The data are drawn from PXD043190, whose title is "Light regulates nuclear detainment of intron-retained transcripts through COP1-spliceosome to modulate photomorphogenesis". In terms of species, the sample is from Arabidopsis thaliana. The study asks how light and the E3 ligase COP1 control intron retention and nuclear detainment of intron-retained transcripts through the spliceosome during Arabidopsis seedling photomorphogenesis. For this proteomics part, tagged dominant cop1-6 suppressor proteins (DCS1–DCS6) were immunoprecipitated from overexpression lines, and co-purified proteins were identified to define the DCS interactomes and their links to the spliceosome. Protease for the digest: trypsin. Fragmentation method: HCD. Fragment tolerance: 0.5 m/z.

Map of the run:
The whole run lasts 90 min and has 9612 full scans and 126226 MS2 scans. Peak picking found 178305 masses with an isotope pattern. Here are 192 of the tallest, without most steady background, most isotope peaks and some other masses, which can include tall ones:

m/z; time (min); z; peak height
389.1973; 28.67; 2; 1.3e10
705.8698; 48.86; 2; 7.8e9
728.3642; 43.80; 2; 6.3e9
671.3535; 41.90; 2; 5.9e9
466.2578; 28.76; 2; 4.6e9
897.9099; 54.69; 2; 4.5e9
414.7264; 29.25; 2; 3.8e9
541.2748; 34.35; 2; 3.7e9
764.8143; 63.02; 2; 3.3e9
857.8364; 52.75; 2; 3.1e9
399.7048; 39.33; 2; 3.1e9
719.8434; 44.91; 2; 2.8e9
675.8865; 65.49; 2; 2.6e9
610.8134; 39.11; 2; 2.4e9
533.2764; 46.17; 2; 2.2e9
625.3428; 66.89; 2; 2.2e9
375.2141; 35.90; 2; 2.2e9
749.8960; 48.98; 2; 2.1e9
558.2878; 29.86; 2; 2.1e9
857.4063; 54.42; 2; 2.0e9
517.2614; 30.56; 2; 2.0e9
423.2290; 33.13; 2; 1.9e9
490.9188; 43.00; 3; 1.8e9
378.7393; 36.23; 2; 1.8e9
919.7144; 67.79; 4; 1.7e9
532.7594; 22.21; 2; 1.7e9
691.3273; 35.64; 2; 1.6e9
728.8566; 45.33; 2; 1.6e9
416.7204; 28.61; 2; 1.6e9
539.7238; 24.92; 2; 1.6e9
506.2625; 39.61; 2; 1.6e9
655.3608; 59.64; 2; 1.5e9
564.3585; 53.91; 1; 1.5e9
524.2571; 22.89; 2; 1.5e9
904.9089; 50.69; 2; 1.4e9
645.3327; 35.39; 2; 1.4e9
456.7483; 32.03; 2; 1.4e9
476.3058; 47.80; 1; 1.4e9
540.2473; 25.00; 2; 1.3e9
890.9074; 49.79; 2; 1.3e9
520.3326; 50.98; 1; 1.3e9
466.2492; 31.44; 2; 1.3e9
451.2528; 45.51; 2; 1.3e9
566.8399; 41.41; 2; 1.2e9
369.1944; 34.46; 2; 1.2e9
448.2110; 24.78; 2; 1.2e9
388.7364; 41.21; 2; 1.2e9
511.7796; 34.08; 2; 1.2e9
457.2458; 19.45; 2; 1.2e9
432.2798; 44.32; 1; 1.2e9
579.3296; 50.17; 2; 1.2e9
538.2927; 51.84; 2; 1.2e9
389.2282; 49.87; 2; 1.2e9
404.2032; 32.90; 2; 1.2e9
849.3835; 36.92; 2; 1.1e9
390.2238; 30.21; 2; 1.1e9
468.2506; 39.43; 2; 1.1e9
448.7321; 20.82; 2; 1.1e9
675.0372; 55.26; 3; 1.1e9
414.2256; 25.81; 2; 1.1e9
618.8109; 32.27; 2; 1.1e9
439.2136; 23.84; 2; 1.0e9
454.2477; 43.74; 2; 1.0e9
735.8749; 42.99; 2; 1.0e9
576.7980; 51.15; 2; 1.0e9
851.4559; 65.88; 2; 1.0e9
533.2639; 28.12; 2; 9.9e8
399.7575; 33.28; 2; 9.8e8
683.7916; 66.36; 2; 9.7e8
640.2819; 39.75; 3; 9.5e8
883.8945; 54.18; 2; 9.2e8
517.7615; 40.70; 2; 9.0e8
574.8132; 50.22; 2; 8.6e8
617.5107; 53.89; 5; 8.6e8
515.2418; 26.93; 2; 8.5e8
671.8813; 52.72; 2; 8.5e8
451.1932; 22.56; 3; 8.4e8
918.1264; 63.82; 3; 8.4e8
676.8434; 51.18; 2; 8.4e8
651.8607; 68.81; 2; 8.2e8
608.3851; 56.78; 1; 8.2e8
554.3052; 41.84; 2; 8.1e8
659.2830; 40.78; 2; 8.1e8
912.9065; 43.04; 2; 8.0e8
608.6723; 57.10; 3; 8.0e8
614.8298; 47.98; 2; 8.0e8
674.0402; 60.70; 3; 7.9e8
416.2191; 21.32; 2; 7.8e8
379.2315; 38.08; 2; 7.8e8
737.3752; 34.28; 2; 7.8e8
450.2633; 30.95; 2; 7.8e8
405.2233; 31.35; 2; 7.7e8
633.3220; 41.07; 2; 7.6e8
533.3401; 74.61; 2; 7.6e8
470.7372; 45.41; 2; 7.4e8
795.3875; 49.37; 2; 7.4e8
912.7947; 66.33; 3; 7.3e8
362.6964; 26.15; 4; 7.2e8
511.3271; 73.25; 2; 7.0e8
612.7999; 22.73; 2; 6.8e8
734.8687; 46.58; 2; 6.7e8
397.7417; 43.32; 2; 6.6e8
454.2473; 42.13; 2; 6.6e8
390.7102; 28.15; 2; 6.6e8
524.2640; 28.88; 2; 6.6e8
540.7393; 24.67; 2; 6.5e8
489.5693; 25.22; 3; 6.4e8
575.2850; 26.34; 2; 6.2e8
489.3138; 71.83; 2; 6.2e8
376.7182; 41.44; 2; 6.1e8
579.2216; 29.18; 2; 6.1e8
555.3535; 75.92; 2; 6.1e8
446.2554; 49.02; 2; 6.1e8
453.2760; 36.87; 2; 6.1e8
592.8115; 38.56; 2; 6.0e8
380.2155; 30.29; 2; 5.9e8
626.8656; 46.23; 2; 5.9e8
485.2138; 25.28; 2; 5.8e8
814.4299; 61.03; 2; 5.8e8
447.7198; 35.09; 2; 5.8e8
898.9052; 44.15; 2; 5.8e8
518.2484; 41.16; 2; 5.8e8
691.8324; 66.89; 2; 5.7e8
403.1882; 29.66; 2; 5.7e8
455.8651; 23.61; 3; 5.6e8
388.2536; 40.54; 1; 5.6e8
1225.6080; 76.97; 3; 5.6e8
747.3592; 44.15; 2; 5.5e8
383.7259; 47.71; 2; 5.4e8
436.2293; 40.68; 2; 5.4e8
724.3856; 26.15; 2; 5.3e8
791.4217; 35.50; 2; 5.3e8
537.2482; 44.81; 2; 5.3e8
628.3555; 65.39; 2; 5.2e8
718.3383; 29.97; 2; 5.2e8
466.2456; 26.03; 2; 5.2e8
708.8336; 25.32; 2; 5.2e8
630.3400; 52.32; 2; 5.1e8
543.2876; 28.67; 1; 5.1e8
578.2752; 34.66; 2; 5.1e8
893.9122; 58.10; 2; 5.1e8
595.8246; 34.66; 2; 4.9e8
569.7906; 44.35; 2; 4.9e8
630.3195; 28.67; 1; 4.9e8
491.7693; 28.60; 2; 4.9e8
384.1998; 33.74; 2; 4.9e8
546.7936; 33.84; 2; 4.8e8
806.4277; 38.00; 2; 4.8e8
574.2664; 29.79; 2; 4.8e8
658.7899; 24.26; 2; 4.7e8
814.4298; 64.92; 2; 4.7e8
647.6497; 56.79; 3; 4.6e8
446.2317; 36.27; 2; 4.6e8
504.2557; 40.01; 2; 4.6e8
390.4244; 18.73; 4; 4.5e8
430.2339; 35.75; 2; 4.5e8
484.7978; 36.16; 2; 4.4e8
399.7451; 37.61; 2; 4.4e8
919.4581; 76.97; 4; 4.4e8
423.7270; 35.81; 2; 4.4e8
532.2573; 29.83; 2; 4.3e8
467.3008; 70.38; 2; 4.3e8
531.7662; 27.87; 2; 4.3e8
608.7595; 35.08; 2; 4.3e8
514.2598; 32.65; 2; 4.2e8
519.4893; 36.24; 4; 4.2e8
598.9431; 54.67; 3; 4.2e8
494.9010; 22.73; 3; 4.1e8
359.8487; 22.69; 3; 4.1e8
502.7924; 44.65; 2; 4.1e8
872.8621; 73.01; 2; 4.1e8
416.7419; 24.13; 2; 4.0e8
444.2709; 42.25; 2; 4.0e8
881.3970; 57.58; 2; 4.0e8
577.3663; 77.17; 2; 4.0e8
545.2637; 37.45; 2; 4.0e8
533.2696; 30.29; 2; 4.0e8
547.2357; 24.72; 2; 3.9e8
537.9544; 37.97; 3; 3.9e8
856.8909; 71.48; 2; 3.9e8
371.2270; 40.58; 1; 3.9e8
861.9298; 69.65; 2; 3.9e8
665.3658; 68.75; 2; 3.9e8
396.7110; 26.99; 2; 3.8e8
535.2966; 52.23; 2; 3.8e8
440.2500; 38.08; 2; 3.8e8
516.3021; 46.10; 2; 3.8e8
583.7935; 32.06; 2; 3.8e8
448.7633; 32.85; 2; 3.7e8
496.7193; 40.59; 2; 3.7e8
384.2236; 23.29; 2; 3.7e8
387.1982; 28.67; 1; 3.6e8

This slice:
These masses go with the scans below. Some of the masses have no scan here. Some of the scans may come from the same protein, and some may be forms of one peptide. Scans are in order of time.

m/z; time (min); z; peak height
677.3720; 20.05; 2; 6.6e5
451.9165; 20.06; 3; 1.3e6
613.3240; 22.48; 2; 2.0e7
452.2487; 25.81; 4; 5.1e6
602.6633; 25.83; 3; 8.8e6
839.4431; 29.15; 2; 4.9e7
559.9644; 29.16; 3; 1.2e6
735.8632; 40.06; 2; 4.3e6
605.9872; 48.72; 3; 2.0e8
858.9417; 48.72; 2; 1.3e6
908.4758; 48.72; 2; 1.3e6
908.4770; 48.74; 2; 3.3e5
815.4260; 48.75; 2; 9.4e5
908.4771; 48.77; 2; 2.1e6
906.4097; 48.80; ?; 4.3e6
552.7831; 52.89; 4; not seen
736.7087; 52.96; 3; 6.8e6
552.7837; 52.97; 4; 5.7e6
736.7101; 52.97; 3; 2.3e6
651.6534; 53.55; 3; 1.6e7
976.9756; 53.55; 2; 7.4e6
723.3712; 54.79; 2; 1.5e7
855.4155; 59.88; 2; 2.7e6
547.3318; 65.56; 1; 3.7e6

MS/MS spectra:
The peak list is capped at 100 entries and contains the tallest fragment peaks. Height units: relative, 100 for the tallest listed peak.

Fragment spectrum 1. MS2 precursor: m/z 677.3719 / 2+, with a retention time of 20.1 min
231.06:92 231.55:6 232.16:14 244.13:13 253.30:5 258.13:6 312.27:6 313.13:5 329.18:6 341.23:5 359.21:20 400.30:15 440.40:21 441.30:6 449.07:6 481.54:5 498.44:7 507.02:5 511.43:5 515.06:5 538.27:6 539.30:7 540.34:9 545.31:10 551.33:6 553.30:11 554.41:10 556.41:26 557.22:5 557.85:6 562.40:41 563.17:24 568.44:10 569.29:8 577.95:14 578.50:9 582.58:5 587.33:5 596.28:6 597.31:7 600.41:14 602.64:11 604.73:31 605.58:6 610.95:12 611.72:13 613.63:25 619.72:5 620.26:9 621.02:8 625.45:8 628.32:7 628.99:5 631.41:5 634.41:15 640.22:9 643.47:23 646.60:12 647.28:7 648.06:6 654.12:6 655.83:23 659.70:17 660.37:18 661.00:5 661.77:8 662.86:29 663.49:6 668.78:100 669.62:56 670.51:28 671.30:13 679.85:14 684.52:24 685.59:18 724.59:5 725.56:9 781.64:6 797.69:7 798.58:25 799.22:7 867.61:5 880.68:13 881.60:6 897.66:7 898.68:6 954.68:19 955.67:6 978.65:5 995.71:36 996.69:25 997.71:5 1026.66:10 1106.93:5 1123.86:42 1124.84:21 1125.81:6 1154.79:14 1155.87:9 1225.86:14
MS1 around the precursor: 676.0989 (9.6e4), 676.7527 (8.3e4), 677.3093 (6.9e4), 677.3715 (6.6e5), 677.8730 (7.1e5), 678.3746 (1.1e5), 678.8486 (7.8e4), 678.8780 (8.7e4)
Call: KAAEGVKPVDKPD, probability 0.99
Annotated peaks: y2 at 231.06, b3-H2O at 253.30, y3-H2O at 341.23, y3 at 359.21, b4 at 400.30, b5-NH3 or y8-H2O^2+ at 440.40, b6-NH3 at 539.30, b6 at 556.41, b6 iso1 at 557.22, b11^2+ at 562.40, y11^2+ at 577.95, b12^2+ at 610.95, y12^2+ at 613.63, precursor-H2O^2+ at 668.78, b7 at 684.52, b8 at 781.64, y7 at 798.58, b9 at 880.68, b9 iso1 at 881.60, y8 at 897.66, y9 at 954.68, y9 iso1 at 955.67, b10-NH3 at 978.65, b10 at 995.71, b10 iso1 at 996.69, b11 at 1123.86, b11 iso1 at 1124.84, y11 at 1154.79, y11 iso1 at 1155.87, y12 at 1225.86

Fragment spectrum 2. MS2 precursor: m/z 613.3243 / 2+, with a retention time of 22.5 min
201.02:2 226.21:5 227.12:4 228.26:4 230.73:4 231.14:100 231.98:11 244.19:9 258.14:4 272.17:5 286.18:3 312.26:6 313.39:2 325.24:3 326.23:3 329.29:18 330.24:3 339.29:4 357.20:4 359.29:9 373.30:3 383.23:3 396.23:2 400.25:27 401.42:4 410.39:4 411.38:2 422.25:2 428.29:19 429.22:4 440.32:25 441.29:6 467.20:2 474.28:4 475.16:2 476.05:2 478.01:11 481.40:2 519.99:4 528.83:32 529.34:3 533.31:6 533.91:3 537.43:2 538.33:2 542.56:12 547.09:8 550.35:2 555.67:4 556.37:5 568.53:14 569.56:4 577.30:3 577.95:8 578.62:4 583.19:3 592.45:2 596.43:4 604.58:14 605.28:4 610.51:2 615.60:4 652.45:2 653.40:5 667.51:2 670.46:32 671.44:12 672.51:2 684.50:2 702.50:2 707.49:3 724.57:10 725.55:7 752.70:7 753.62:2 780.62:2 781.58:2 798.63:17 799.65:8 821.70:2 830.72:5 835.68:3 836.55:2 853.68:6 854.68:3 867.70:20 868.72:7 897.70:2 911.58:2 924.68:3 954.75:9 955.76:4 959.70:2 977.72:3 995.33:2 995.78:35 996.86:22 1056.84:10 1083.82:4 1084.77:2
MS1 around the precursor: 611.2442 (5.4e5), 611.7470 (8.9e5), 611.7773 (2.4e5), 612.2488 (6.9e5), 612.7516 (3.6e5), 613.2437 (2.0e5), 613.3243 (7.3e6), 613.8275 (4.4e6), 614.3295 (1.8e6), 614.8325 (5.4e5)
Against scan 1, the neutral mass is about 128.10 Da lighter. The peaks in common include that scan's y2, y3, y7, y8 and y9. Shifted by that mass: scan 1's b4 to 272.17 (b3 here), b6 to 428.29 (b5 here), b9 to 752.70 (b8 here), b10 to 867.70 (b9 here), b11 to 995.78 (b10 here).
Call: AAEGVKPVDKPD, probability 0.99
Annotated peaks: y2 at 231.14, a3 at 244.19, b3 at 272.17, b4 at 329.29, y3 at 359.29, b5-H2O at 410.39, b5 at 428.29, b5 iso1 at 429.22, y4 at 474.28, y9^2+ at 478.01, y10^2+ at 542.56, precursor-H2O^2+ at 604.58, y6 at 670.46, y6 iso1 at 671.44, a8 at 724.57, b8 at 752.70, b8 iso1 at 753.62, y7-H2O at 780.62, y7-NH3 at 781.58, y7 at 798.63, y7 iso1 at 799.65, b9 at 867.70, b9 iso1 at 868.72, y8 at 897.70, y9 at 954.75, y9 iso1 at 955.76, b10-H2O at 977.72, b10 at 995.78, b10 iso1 at 996.86, y10 at 1083.82, y10 iso1 at 1084.77

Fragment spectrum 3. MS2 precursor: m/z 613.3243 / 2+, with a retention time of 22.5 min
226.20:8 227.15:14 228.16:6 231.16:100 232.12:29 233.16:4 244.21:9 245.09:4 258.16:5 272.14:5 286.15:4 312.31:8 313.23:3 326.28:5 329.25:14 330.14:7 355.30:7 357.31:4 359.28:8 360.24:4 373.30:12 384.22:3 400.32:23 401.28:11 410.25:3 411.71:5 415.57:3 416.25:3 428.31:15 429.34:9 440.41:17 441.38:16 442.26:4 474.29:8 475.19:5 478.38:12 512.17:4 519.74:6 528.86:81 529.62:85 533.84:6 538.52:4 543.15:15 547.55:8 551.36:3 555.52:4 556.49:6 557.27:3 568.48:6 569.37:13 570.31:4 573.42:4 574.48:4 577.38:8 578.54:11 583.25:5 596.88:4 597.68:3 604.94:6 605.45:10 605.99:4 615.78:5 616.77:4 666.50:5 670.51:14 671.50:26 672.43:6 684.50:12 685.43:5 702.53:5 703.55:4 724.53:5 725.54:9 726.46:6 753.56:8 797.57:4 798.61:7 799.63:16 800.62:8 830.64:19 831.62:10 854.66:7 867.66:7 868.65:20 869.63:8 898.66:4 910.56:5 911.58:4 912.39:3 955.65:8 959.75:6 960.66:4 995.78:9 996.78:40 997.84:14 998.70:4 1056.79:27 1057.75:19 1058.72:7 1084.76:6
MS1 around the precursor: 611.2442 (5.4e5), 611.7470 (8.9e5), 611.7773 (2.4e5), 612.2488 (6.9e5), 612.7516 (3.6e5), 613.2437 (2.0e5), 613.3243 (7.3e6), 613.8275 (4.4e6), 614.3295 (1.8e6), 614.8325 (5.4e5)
The same precursor as scan 2 and at about the same time. Shared peaks include scan 2's b5, b9, b10, y2, y3, y4, y6 and y7.
Call: AAEGVKPVDKPD, probability 0.99
Annotated peaks: y2 at 231.16, a3 at 244.21, b3 at 272.14, b4 at 329.25, y3 at 359.28, a5 at 400.32, b5-H2O at 410.25, b5 at 428.31, y4 at 474.29, y5 at 573.42, y6 at 670.51, y7 at 798.61, b9 at 867.66, b10 at 995.78

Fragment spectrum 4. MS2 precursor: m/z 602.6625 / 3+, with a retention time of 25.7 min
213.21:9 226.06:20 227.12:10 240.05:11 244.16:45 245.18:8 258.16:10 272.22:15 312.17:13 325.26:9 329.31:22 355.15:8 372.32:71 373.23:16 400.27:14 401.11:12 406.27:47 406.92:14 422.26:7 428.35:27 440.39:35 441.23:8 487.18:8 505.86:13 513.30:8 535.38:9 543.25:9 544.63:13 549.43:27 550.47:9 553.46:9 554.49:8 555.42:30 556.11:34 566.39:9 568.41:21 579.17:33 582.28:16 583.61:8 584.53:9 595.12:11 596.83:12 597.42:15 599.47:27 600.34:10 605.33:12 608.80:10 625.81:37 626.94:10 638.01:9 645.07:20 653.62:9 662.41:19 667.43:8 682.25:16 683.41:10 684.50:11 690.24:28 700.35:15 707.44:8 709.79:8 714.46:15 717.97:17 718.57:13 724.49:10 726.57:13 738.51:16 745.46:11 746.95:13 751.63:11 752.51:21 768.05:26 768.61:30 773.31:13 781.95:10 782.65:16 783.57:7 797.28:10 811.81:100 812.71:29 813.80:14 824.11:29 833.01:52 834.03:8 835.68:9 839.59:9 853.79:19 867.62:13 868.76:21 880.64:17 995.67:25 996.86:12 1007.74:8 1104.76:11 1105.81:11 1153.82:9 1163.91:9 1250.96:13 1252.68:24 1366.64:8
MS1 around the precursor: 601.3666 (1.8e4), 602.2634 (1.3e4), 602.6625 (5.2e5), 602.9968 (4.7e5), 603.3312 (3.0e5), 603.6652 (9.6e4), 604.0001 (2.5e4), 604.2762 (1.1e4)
Against scan 1, this peptide measures about 452.24 Da heavier. The peaks in common include scan 1's b4, b6, b7, b9 and b10. Shifted by that mass, divided by the ion's charge: scan 1's y3 to 811.81 (y7 here), y7 to 1250.96 (y11 here), y12^2+ to 839.59 (y16^2+ here).
Call: KAAEGVKPVDKPDVQPQ, probability 0.98
Annotated peaks: y2 at 244.16, y3-NH3 at 355.15, y3 at 372.32, y3 iso1 at 373.23, b4 at 400.27, y7^2+ at 406.27, y9^2+ at 513.30, b6 at 556.11, y5-H2O at 568.41, y11^2+ at 625.81, b7-NH3 at 667.43, b7 at 684.50, b14^2+ at 717.97, y14^2+ at 768.61, b15^2+ at 781.95, y7 at 811.81, y7 iso1 at 812.71, y16^2+ at 839.59, b9 at 880.64, b10 at 995.67, b10 iso1 at 996.86, y9-H2O at 1007.74, y11 at 1250.96

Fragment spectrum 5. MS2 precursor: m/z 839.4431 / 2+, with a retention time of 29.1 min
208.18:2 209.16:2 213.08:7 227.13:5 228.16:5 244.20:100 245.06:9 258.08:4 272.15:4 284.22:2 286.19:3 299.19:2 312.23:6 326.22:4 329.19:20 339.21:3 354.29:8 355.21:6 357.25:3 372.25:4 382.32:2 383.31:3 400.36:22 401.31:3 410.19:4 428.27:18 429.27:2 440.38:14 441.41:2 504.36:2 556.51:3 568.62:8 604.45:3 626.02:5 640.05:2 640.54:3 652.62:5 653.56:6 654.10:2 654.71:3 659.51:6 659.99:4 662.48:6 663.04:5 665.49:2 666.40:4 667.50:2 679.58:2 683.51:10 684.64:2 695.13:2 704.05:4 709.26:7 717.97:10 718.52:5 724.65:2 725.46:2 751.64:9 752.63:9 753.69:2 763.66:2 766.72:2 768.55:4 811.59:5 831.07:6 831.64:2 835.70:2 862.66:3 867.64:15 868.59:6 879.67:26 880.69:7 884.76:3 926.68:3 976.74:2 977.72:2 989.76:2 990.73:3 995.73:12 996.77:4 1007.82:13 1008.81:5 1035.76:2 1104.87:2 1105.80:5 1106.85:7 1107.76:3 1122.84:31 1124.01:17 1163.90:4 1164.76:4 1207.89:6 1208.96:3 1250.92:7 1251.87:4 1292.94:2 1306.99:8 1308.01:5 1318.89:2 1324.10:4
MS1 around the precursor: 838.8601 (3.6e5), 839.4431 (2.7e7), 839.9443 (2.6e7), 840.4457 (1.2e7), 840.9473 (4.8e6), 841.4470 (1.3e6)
Compared with scan 4, the neutral mass is about 128.09 Da lighter. The peaks in common include scan 4's y3, y7 and y11. Shifted by that mass, divided by the ion's charge: scan 4's b4 to 272.15 (b3 here), b6 to 428.27 (b5 here), b7 to 556.51 (b6 here), b10 to 867.64 (b9 here), b15^2+ to 717.97 (b14^2+ here).
Call: AAEGVKPVDKPDVQPQ, probability 0.99
Annotated peaks: y2 or a3 at 244.20, b3 at 272.15, b4 at 329.19, y3-H2O at 354.29, y3 at 372.25, a5 at 400.36, b5 at 428.27, b5 iso1 at 429.27, b6 at 556.51, y5-H2O at 568.62, b7 at 653.56, y6 at 683.51, y6 iso1 at 684.64, b14^2+ at 717.97, y7 at 811.59, b9 at 867.64, b9 iso1 at 868.59, y8 at 926.68, b10 at 995.73, b10 iso1 at 996.77, y9-H2O at 1007.82, y10-NH3 at 1105.80, y10 at 1122.84, y10 iso1 at 1124.01, b12 at 1207.89, b12 iso1 at 1208.96, y11 at 1250.92, y11 iso1 at 1251.87, b13 at 1306.99, b13 iso1 at 1308.01

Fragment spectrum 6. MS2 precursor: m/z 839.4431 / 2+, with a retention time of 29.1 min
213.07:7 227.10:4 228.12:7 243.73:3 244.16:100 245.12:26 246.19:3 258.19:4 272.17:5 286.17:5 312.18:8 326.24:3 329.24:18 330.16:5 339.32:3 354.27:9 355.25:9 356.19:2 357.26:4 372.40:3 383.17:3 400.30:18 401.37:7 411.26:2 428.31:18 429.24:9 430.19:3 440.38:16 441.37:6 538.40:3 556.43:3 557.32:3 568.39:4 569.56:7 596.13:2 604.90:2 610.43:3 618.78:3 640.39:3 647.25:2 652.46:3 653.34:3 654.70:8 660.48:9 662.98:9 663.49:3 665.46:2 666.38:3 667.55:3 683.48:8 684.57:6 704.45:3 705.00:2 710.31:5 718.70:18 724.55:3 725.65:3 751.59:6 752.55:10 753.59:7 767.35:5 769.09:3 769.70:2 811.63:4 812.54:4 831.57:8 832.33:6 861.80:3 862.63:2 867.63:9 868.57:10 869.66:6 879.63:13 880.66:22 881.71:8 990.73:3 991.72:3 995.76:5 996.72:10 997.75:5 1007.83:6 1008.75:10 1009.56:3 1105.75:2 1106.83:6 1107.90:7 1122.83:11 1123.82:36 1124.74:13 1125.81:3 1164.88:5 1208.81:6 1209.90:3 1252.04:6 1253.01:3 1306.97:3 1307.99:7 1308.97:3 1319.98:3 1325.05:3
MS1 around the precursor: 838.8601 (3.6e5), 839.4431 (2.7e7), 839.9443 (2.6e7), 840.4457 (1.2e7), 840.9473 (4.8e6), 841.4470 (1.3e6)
The same precursor as scan 5 and at about the same time. The peaks in common include scan 5's b5, b6, b9, b10, y3, y6, y7 and y10.
Call: AAEGVKPVDKPDVQPQ, probability 0.99
Annotated peaks: y2 or a3 at 244.16, b3 at 272.17, b4 at 329.24, y3-H2O at 354.27, y3 at 372.40, a5 at 400.30, b5 at 428.31, b6-H2O at 538.40, b6 at 556.43, y5-H2O at 568.39, y6-H2O at 665.46, y6 at 683.48, a8 at 724.55, b8 at 752.55, y7 at 811.63, b9 at 867.63, b10 at 995.76, y10-NH3 at 1105.75, y10 at 1122.83

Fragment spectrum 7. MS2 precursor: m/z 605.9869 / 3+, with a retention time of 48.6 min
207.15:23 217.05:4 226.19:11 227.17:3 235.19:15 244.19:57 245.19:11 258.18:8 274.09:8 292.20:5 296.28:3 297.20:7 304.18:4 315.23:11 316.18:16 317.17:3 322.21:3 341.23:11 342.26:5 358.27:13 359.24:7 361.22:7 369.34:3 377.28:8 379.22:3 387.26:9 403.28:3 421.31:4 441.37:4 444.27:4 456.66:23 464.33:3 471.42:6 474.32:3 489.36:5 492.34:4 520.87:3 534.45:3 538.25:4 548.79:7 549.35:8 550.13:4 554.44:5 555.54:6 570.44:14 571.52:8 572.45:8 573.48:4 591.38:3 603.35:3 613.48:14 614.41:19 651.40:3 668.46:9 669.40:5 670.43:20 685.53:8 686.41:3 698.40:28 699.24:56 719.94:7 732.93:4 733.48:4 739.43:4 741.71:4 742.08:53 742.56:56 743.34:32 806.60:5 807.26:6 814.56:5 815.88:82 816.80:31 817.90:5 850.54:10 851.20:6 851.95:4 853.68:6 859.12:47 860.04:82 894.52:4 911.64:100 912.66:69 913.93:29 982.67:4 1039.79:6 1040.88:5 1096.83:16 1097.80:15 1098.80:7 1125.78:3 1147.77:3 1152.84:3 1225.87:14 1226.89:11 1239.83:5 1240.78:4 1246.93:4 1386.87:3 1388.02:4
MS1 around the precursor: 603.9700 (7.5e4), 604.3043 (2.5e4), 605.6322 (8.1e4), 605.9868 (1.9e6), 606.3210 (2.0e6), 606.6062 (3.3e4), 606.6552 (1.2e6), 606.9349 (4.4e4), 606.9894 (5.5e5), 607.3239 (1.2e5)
Call: VSFSGIEGKPEDVLNPK, probability 0.99
Annotated peaks: y2-H2O at 226.19, y2 at 244.19, b3-H2O at 316.18, y3-NH3 at 341.23, y3 at 358.27, b4 at 421.31, y8^2+ at 456.66, y4 at 471.42, y5 at 570.44, b6 at 591.38, y11^2+ at 613.48, y6-NH3 at 668.46, y6-NH3 iso1 at 669.40, y6 at 685.53, y6 iso1 at 686.41, y13^2+ at 698.40, y14^2+ at 742.08, y7 at 814.56, y15^2+ at 815.88, y16^2+ at 859.12, y8 at 911.64, y8 iso1 at 912.66, y9 at 1039.79, y9 iso1 at 1040.88, y10 at 1096.83, y11 at 1225.87, y11 iso1 at 1226.89

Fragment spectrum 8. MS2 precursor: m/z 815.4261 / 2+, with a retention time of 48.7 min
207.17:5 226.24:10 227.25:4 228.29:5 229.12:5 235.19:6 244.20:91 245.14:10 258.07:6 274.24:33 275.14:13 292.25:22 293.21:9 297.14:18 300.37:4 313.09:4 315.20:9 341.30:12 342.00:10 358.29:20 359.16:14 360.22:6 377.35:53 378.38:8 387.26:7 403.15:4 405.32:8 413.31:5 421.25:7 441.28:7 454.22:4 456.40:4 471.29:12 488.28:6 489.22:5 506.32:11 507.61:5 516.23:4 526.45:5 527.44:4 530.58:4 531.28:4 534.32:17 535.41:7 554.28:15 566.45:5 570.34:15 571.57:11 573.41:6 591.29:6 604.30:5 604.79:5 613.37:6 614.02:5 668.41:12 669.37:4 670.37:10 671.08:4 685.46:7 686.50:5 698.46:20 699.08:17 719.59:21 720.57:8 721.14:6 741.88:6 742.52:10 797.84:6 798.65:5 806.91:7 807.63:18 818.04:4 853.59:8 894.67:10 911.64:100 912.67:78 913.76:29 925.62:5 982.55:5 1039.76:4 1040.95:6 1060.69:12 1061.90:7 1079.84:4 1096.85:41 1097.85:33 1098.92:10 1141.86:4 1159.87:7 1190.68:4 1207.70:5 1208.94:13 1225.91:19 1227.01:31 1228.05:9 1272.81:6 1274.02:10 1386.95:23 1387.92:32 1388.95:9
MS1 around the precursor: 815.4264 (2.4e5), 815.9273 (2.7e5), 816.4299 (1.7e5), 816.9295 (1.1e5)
Compared with scan 7, this peptide measures about 186.10 Da lighter. The two peak together, so the shorter may have broken off the longer in the ion source. Recurring here: that scan's y5, y6, y8, y8^2+, y9, y10, y11 and y13^2+. Moved by the same mass: that scan's b4 to 235.19 (b2 here), b6 to 405.32 (b4 here).
Call: FSGIEGKPEDVLNPK, probability 0.99
Annotated peaks: a2 at 207.17, y2-H2O at 226.24, b2 at 235.19, y2 at 244.20, b3-H2O at 274.24, b3 at 292.25, y3-NH3 at 341.30, y3 at 358.29, a4 at 377.35, b4-H2O at 387.26, b4 at 405.32, y8^2+ at 456.40, y4 at 471.29, a5 at 506.32, b5-H2O at 516.23, b5 at 534.32, b5 iso1 at 535.41, y5 at 570.34, b6-H2O at 573.41, b6 at 591.29, y6-NH3 at 668.41, y6-NH3 iso1 at 669.37, y6 at 685.46, y13^2+ at 698.46, b7 at 719.59, b7 iso1 at 720.57, y8-NH3 at 894.67, y8 at 911.64, y9 at 1039.76, b10 at 1060.69, y10 at 1096.85, y10 iso1 at 1097.85, b11 at 1159.87, y11-H2O at 1207.70, y11 at 1225.91, b12 at 1272.81, b13 at 1386.95

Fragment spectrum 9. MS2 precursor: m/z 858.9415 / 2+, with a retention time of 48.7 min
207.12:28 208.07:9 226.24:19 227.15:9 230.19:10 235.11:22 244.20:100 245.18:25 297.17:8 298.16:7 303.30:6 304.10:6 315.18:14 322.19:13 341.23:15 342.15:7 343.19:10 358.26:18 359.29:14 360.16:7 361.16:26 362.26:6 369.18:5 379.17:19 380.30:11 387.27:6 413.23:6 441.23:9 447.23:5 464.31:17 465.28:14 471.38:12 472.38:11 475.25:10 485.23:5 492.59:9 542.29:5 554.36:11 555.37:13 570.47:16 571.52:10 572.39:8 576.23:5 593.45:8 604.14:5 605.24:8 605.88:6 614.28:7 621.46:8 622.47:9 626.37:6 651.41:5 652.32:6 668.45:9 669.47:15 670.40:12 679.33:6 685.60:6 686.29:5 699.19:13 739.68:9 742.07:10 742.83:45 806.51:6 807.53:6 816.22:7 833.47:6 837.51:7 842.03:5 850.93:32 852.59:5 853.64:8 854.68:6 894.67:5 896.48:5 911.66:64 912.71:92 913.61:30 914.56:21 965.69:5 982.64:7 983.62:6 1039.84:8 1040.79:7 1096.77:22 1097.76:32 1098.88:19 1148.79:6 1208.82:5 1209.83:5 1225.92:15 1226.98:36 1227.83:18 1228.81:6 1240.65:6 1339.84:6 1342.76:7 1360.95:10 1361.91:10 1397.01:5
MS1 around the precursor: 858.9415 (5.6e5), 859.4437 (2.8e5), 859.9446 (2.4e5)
Relative to scan 8, the neutral mass is about 87.03 Da heavier. The two peak together, so the shorter may have broken off the longer in the ion source. Shared peaks include that scan's y3, y4, y5, y6, y8, y9, y10 and y11. Shifted by that mass, divided by the ion's charge: that scan's b2 to 322.19 (b3 here), b3 to 379.17 (b4 here), b5 to 621.46 (b6 here), b7 to 806.51 (b8 here), y13^2+ to 742.07 (y14^2+ here).
Call: SFSGIEGKPEDVLNPK, probability 0.99
Annotated peaks: a2 at 207.12, y2-H2O at 226.24, b2 at 235.11, y2 at 244.20, b3-H2O at 304.10, b3 at 322.19, y3-NH3 at 341.23, y3 at 358.26, b4-H2O at 361.16, b4-H2O iso1 at 362.26, b4 at 379.17, a5 at 464.31, y4 at 471.38, y5 at 570.47, a6 at 593.45, b6 at 621.46, y6-NH3 at 668.45, y6 at 685.60, y14^2+ at 742.07, b8 at 806.51, precursor-NH3^2+ at 850.93, y8-NH3 at 894.67, y8 at 911.66, y9 at 1039.84, y10 at 1096.77, y11-NH3 at 1208.82, y11 at 1225.92, b13-NH3 at 1342.76

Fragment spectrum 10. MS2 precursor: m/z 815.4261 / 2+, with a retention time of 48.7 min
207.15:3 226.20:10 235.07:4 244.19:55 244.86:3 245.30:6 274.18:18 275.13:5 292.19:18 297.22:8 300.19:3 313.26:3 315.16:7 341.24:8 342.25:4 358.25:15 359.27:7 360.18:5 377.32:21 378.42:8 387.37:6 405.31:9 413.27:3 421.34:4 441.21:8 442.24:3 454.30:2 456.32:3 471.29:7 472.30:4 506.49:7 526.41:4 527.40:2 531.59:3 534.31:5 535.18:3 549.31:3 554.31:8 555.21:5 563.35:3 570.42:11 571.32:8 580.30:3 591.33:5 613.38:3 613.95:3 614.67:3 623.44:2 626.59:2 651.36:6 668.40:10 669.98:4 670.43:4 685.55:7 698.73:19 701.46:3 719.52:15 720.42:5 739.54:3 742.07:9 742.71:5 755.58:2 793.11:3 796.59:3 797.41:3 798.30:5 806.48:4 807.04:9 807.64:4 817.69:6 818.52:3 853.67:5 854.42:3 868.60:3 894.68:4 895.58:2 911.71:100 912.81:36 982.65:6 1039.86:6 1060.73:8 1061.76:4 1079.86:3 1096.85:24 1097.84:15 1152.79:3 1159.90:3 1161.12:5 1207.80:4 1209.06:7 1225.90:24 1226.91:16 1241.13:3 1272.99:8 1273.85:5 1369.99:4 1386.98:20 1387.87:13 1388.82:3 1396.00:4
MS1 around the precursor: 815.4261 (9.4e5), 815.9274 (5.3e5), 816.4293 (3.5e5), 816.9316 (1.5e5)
The same precursor as scan 8 and at about the same time. The peaks in common include scan 8's y3, y4, y5, y6, y8, y10, y11 and y13^2+.
Call: FSGIEGKPEDVLNPK, probability 0.99
Annotated peaks: a2 at 207.15, y2-H2O at 226.20, b2 at 235.07, y2 at 244.19, b3-H2O at 274.18, b3 at 292.19, y3-NH3 at 341.24, y3 at 358.25, a4 at 377.32, b4-H2O at 387.37, b4 at 405.31, y4 at 471.29, b5 at 534.31, b5 iso1 at 535.18, a6 at 563.35, y5 at 570.42, b6 at 591.33, y6-NH3 at 668.40, y6 at 685.55, y13^2+ at 698.73, b7-H2O at 701.46, b7 at 719.52, b7 iso1 at 720.42, y14^2+ at 742.07, y7-H2O at 796.59, y8 at 911.71, y8 iso1 at 912.81, b10 at 1060.73, b10 iso1 at 1061.76, y10 at 1096.85, y10 iso1 at 1097.84, y11-H2O at 1207.80, y11 at 1225.90, y11 iso1 at 1226.91, b13 at 1386.98, b13 iso1 at 1387.87, y13 at 1396.00

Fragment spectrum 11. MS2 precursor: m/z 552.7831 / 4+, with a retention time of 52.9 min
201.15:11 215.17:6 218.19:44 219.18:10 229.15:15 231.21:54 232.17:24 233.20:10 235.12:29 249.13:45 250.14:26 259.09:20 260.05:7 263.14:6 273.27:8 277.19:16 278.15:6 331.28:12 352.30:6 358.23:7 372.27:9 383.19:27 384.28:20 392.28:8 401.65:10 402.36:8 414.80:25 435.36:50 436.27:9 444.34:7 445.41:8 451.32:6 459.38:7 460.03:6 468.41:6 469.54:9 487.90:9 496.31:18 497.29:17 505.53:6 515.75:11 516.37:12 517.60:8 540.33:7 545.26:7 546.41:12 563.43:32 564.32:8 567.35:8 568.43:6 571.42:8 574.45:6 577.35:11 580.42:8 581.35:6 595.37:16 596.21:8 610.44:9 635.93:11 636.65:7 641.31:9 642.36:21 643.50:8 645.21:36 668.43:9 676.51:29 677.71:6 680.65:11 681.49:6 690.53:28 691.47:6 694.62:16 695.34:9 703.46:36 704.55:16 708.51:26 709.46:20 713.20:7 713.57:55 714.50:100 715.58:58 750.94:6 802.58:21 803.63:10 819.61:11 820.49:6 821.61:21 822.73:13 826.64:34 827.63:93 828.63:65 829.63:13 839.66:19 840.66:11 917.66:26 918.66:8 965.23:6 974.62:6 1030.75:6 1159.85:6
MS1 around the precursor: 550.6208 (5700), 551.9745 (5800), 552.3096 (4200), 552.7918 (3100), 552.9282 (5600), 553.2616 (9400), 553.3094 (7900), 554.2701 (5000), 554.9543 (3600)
Call: HPSADSLLVEEIDVGEDKVR, probability 0.99
Annotated peaks: b2 at 235.12, y6^2+ at 352.30, y3 at 402.36, y8^2+ at 459.38, b6-H2O at 577.35, y10^2+ at 580.42, b6 at 595.37, b6 iso1 at 596.21, y11^2+ at 645.21, b7-H2O at 690.53, b7-H2O iso1 at 691.47, y12^2+ at 694.62, y6 at 703.46, y6 iso1 at 704.55, b7 at 708.51, y13^2+ at 750.94, y7 at 802.58, y7 iso1 at 803.63, b8 at 821.61, b8 iso1 at 822.73, y8 at 917.66, y8 iso1 at 918.66, y9 at 1030.75, y10 at 1159.85

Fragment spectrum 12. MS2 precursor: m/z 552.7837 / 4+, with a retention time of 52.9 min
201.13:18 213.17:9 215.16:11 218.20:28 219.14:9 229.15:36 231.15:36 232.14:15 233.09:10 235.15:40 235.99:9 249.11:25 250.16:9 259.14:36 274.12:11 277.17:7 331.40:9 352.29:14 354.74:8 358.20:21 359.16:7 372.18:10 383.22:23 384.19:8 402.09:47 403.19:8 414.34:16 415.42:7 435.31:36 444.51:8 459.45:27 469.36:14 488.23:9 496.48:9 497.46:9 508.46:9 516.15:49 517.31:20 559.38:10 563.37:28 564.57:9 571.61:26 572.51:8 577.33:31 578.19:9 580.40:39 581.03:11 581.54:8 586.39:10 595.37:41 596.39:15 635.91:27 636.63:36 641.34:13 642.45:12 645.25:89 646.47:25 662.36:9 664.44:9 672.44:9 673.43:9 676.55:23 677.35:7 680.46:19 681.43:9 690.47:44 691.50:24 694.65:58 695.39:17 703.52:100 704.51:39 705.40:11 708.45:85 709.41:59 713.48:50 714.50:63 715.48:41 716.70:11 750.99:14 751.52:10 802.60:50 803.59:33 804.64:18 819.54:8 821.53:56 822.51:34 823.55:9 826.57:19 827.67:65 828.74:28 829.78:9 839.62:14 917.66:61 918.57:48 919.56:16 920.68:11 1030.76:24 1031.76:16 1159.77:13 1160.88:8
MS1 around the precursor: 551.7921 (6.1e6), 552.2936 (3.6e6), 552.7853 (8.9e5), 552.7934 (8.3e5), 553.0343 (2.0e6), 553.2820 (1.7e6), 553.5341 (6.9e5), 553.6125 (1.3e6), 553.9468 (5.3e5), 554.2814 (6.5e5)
The same precursor as scan 11 and at about the same time. Recurring here: that scan's y8, y8^2+, y9, y10, y10^2+, y11^2+, y12^2+ and y13^2+.
Call: HPSADSLLVEEIDVGEDKVR, probability 0.99
Annotated peaks: b2 at 235.15, y6^2+ at 352.29, b7^2+ at 354.74, y8^2+ at 459.45, b6-H2O at 577.33, b6-H2O iso1 at 578.19, y10^2+ at 580.40, b6 at 595.37, b6 iso1 at 596.39, y11^2+ at 645.25, a7 at 680.46, b7-H2O at 690.47, b7-H2O iso1 at 691.50, y12^2+ at 694.65, y6 at 703.52, y6 iso1 at 704.51, b7 at 708.45, y13^2+ at 750.99, y7 at 802.60, y7 iso1 at 803.59, b8 at 821.53, b8 iso1 at 822.51, y8 at 917.66, y9 at 1030.76, y9 iso1 at 1031.76, y10 at 1159.77, y10 iso1 at 1160.88

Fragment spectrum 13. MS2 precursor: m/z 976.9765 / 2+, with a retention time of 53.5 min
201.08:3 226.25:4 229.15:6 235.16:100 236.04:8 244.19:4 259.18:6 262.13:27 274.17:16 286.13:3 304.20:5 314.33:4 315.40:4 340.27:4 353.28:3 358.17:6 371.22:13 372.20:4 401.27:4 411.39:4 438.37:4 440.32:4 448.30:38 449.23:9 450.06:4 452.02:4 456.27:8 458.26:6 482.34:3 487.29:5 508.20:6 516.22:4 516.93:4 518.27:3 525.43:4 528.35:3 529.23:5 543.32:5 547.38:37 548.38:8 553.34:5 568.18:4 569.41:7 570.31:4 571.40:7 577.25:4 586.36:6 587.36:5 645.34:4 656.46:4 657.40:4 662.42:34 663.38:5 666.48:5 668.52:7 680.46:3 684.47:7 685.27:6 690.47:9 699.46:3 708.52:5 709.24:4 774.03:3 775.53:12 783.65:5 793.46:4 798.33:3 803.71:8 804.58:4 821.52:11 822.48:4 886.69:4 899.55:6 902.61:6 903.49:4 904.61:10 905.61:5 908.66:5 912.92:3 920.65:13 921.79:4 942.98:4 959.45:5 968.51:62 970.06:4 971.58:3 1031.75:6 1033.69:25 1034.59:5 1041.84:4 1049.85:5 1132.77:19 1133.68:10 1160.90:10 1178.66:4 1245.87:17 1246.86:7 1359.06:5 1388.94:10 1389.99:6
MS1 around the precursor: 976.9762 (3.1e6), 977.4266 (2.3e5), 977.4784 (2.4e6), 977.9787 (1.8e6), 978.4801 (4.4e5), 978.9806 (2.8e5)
Relative to scan 11, the neutral mass is about 255.16 Da lighter. The peaks in common include that scan's b2, b7 and b8. Shifted by that mass: that scan's y6 to 448.30 (y4 here), y7 to 547.38 (y5 here), y8 to 662.42 (y6 here), y9 to 775.53 (y7 here), y10 to 904.61 (y8 here).
Call: HPSADSLLVEEIDVGEDK, probability 0.99
Annotated peaks: b2 at 235.16, y2 at 262.13, b3-H2O at 304.20, y4 at 448.30, y4 iso1 at 449.23, y5 at 547.38, y5 iso1 at 548.38, y6 at 662.42, y6 iso1 at 663.38, b7-H2O at 690.47, b7 at 708.52, y7 at 775.53, a8 at 793.46, b8-H2O at 803.71, b8-H2O iso1 at 804.58, b8 at 821.52, b8 iso1 at 822.48, b9-H2O at 902.61, b9-H2O iso1 at 903.49, y8 at 904.61, y8 iso1 at 905.61, b9 at 920.65, b9 iso1 at 921.79, b10-H2O at 1031.75, y9 at 1033.69, y9 iso1 at 1034.59, y10 at 1132.77, y10 iso1 at 1133.68, b11 at 1178.66, y11 at 1245.87, y11 iso1 at 1246.86, b13-H2O at 1388.94, b13-H2O iso1 at 1389.99

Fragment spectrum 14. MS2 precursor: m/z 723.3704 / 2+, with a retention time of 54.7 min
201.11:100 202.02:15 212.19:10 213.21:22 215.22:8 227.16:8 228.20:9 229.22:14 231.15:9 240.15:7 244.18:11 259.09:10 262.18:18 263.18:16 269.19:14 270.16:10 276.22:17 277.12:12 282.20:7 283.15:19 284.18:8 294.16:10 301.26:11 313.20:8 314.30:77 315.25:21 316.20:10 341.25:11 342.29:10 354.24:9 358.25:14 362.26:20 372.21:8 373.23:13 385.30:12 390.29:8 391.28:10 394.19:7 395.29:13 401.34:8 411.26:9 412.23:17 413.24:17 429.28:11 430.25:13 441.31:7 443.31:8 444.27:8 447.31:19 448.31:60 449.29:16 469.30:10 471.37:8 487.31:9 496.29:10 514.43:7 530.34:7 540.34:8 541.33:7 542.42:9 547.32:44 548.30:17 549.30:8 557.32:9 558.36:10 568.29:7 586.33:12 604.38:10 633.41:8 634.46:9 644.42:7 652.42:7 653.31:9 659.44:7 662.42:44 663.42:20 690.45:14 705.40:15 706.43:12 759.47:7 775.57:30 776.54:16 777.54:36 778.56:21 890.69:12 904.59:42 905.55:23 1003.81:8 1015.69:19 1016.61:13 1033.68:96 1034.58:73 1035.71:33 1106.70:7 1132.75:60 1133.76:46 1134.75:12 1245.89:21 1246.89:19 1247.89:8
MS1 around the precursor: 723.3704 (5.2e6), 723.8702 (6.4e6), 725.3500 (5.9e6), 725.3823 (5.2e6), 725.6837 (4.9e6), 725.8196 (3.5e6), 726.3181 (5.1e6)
Relative to scan 13, the neutral mass is about 507.21 Da lighter. Shared peaks include that scan's y4, y5, y6, y7, y8, y9, y10 and y11. Shifted by that mass: that scan's b7 to 201.11 (b2 here), b8 to 314.30 (b3 here), b9 to 413.24 (b4 here).
Call: SLLVEEIDVGEDK, probability 0.99
Annotated peaks: b2 at 201.11, y2 at 262.18, b3 at 314.30, a4 at 385.30, y3 at 391.28, b4-H2O at 395.29, b4 at 413.24, y4 at 448.31, y4 iso1 at 449.29, a5 at 514.43, y5-NH3 at 530.34, b5 at 542.42, y5 at 547.32, y5 iso1 at 548.30, y6-H2O at 644.42, y6 at 662.42, y6 iso1 at 663.42, y7 at 775.57, y7 iso1 at 776.54, y8 at 904.59, y8 iso1 at 905.55, y9 at 1033.68, y9 iso1 at 1034.58, y10 at 1132.75, y10 iso1 at 1133.76, y11 at 1245.89, y11 iso1 at 1246.89

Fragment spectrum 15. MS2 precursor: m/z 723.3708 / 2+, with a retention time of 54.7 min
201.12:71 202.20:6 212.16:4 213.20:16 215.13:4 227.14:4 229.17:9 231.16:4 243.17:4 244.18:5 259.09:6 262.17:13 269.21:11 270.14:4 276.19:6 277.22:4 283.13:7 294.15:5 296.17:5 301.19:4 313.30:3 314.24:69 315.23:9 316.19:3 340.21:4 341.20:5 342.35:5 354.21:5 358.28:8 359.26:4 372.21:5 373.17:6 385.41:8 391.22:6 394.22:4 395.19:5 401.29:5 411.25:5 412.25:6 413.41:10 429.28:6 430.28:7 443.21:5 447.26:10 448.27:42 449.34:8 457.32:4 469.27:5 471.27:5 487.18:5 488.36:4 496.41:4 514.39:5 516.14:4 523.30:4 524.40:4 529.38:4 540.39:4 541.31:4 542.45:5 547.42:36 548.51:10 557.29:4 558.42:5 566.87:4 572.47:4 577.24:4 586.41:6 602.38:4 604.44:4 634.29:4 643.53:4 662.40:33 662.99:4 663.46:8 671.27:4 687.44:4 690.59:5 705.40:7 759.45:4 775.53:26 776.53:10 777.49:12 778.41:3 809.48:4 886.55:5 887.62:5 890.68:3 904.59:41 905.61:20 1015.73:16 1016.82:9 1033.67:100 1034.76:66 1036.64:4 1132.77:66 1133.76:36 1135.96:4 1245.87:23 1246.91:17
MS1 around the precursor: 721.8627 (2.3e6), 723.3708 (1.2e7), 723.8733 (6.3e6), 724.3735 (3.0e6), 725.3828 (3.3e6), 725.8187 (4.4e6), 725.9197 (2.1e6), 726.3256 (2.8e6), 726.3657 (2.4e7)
The same precursor as scan 14 and at about the same time. Shared peaks include scan 14's y4, y5, y6, y7, y8, y9, y10 and y11.
Call: SLLVEEIDVGEDK, probability 0.99
Annotated peaks: b2 at 201.12, y2 at 262.17, b3 at 314.24, a4 at 385.41, y3 at 391.22, b4 at 413.41, y4-H2O at 430.28, y4 at 448.27, y4 iso1 at 449.34, a5 at 514.39, y5-H2O at 529.38, b5 at 542.45, y5 at 547.42, y5 iso1 at 548.51, y6 at 662.40, y7 at 775.53, y7 iso1 at 776.53, y8-H2O at 886.55, y8 at 904.59, y8 iso1 at 905.61, y9-H2O at 1015.73, y9-H2O iso1 at 1016.82, y9 at 1033.67, y9 iso1 at 1034.76, y10 at 1132.77, y10 iso1 at 1133.76, y11 at 1245.87, y11 iso1 at 1246.91

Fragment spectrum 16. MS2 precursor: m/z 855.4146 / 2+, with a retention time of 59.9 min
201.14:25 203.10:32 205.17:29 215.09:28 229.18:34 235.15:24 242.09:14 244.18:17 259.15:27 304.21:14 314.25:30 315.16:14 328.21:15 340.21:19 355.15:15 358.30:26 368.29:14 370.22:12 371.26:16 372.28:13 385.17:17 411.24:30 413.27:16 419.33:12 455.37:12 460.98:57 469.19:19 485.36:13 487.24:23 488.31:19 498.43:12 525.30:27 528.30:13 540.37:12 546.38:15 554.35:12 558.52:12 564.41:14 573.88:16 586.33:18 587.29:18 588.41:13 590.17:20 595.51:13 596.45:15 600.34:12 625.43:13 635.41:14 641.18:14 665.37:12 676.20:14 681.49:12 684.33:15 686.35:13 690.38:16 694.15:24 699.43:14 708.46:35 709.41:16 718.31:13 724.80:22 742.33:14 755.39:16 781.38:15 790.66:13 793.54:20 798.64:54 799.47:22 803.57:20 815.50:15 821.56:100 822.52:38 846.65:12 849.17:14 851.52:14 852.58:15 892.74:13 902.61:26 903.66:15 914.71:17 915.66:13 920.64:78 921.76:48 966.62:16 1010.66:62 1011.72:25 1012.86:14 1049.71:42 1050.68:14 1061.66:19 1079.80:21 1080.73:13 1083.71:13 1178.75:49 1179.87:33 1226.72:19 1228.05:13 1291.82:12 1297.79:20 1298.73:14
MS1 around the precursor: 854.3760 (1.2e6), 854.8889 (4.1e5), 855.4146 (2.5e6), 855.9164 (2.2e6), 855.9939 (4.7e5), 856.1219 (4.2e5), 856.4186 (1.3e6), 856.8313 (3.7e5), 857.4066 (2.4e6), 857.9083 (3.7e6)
Relative to scan 13, this peptide measures about 243.12 Da lighter. Shared peaks include that scan's b2, b7, b8, b9 and b11. Shifted by that mass: that scan's y4 to 205.17 (y2 here), y6 to 419.33 (y4 here).
Call: HPSADSLLVEEIDVGE, probability 0.99
Annotated peaks: y2 at 205.17, b2 at 235.15, y3 or b3-H2O at 304.21, y4 at 419.33, b9^2+ at 460.98, b6 at 595.51, b7-H2O at 690.38, b7 at 708.46, b7 iso1 at 709.41, b8-H2O at 803.57, b8 at 821.56, b8 iso1 at 822.52, precursor-H2O^2+ at 846.65, b9-H2O at 902.61, b9-H2O iso1 at 903.66, b9 at 920.64, b9 iso1 at 921.76, b10 at 1049.71, b10 iso1 at 1050.68, b11 at 1178.75, b11 iso1 at 1179.87, b12 at 1291.82

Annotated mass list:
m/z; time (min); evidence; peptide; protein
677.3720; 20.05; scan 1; KAAEGVKPVDKPD; Nucleic acid-binding, OB-fold-like protein (Q93VB0)
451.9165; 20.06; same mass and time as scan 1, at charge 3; KAAEGVKPVDKPD; Nucleic acid-binding, OB-fold-like protein (Q93VB0)
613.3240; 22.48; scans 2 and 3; AAEGVKPVDKPD; Nucleic acid-binding, OB-fold-like protein (Q93VB0)
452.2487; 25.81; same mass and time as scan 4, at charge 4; KAAEGVKPVDKPDVQPQ; Nucleic acid-binding, OB-fold-like protein (Q93VB0)
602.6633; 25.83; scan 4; KAAEGVKPVDKPDVQPQ; Nucleic acid-binding, OB-fold-like protein (Q93VB0)
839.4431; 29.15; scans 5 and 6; AAEGVKPVDKPDVQPQ; Nucleic acid-binding, OB-fold-like protein (Q93VB0)
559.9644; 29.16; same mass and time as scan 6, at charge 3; AAEGVKPVDKPDVQPQ; Nucleic acid-binding, OB-fold-like protein (Q93VB0)
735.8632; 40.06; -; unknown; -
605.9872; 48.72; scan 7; VSFSGIEGKPEDVLNPK; Nucleic acid-binding, OB-fold-like protein (Q93VB0)
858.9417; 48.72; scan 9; SFSGIEGKPEDVLNPK; Nucleic acid-binding, OB-fold-like protein (Q93VB0)
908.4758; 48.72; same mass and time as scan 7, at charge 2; VSFSGIEGKPEDVLNPK; Nucleic acid-binding, OB-fold-like protein (Q93VB0)
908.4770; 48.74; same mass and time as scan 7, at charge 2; VSFSGIEGKPEDVLNPK; Nucleic acid-binding, OB-fold-like protein (Q93VB0)
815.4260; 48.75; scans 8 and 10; FSGIEGKPEDVLNPK; Nucleic acid-binding, OB-fold-like protein (Q93VB0)
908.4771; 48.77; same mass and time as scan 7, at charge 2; VSFSGIEGKPEDVLNPK; Nucleic acid-binding, OB-fold-like protein (Q93VB0)
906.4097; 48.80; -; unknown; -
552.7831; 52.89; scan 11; HPSADSLLVEEIDVGEDKVR; Nucleic acid-binding, OB-fold-like protein (Q93VB0)
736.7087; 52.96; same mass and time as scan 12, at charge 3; HPSADSLLVEEIDVGEDKVR; Nucleic acid-binding, OB-fold-like protein (Q93VB0)
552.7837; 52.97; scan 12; HPSADSLLVEEIDVGEDKVR; Nucleic acid-binding, OB-fold-like protein (Q93VB0)
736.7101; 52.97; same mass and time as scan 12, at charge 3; HPSADSLLVEEIDVGEDKVR; Nucleic acid-binding, OB-fold-like protein (Q93VB0)
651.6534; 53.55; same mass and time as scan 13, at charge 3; HPSADSLLVEEIDVGEDK; Nucleic acid-binding, OB-fold-like protein (Q93VB0)
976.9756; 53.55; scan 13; HPSADSLLVEEIDVGEDK; Nucleic acid-binding, OB-fold-like protein (Q93VB0)
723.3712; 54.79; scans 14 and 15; SLLVEEIDVGEDK; Nucleic acid-binding, OB-fold-like protein (Q93VB0)
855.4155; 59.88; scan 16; HPSADSLLVEEIDVGE; Nucleic acid-binding, OB-fold-like protein (Q93VB0)
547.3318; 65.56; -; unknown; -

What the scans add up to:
- Scans 1, 2, 3, 4, 5, 6, 7, 8, 9, 10, 11, 12, 13, 14, 15 and 16: 11 peptides of Nucleic acid-binding, OB-fold-like protein (At2g40660, Q93VB0). These scans cover residues 171-187, 245-264 and 330-346 of its 389 residues.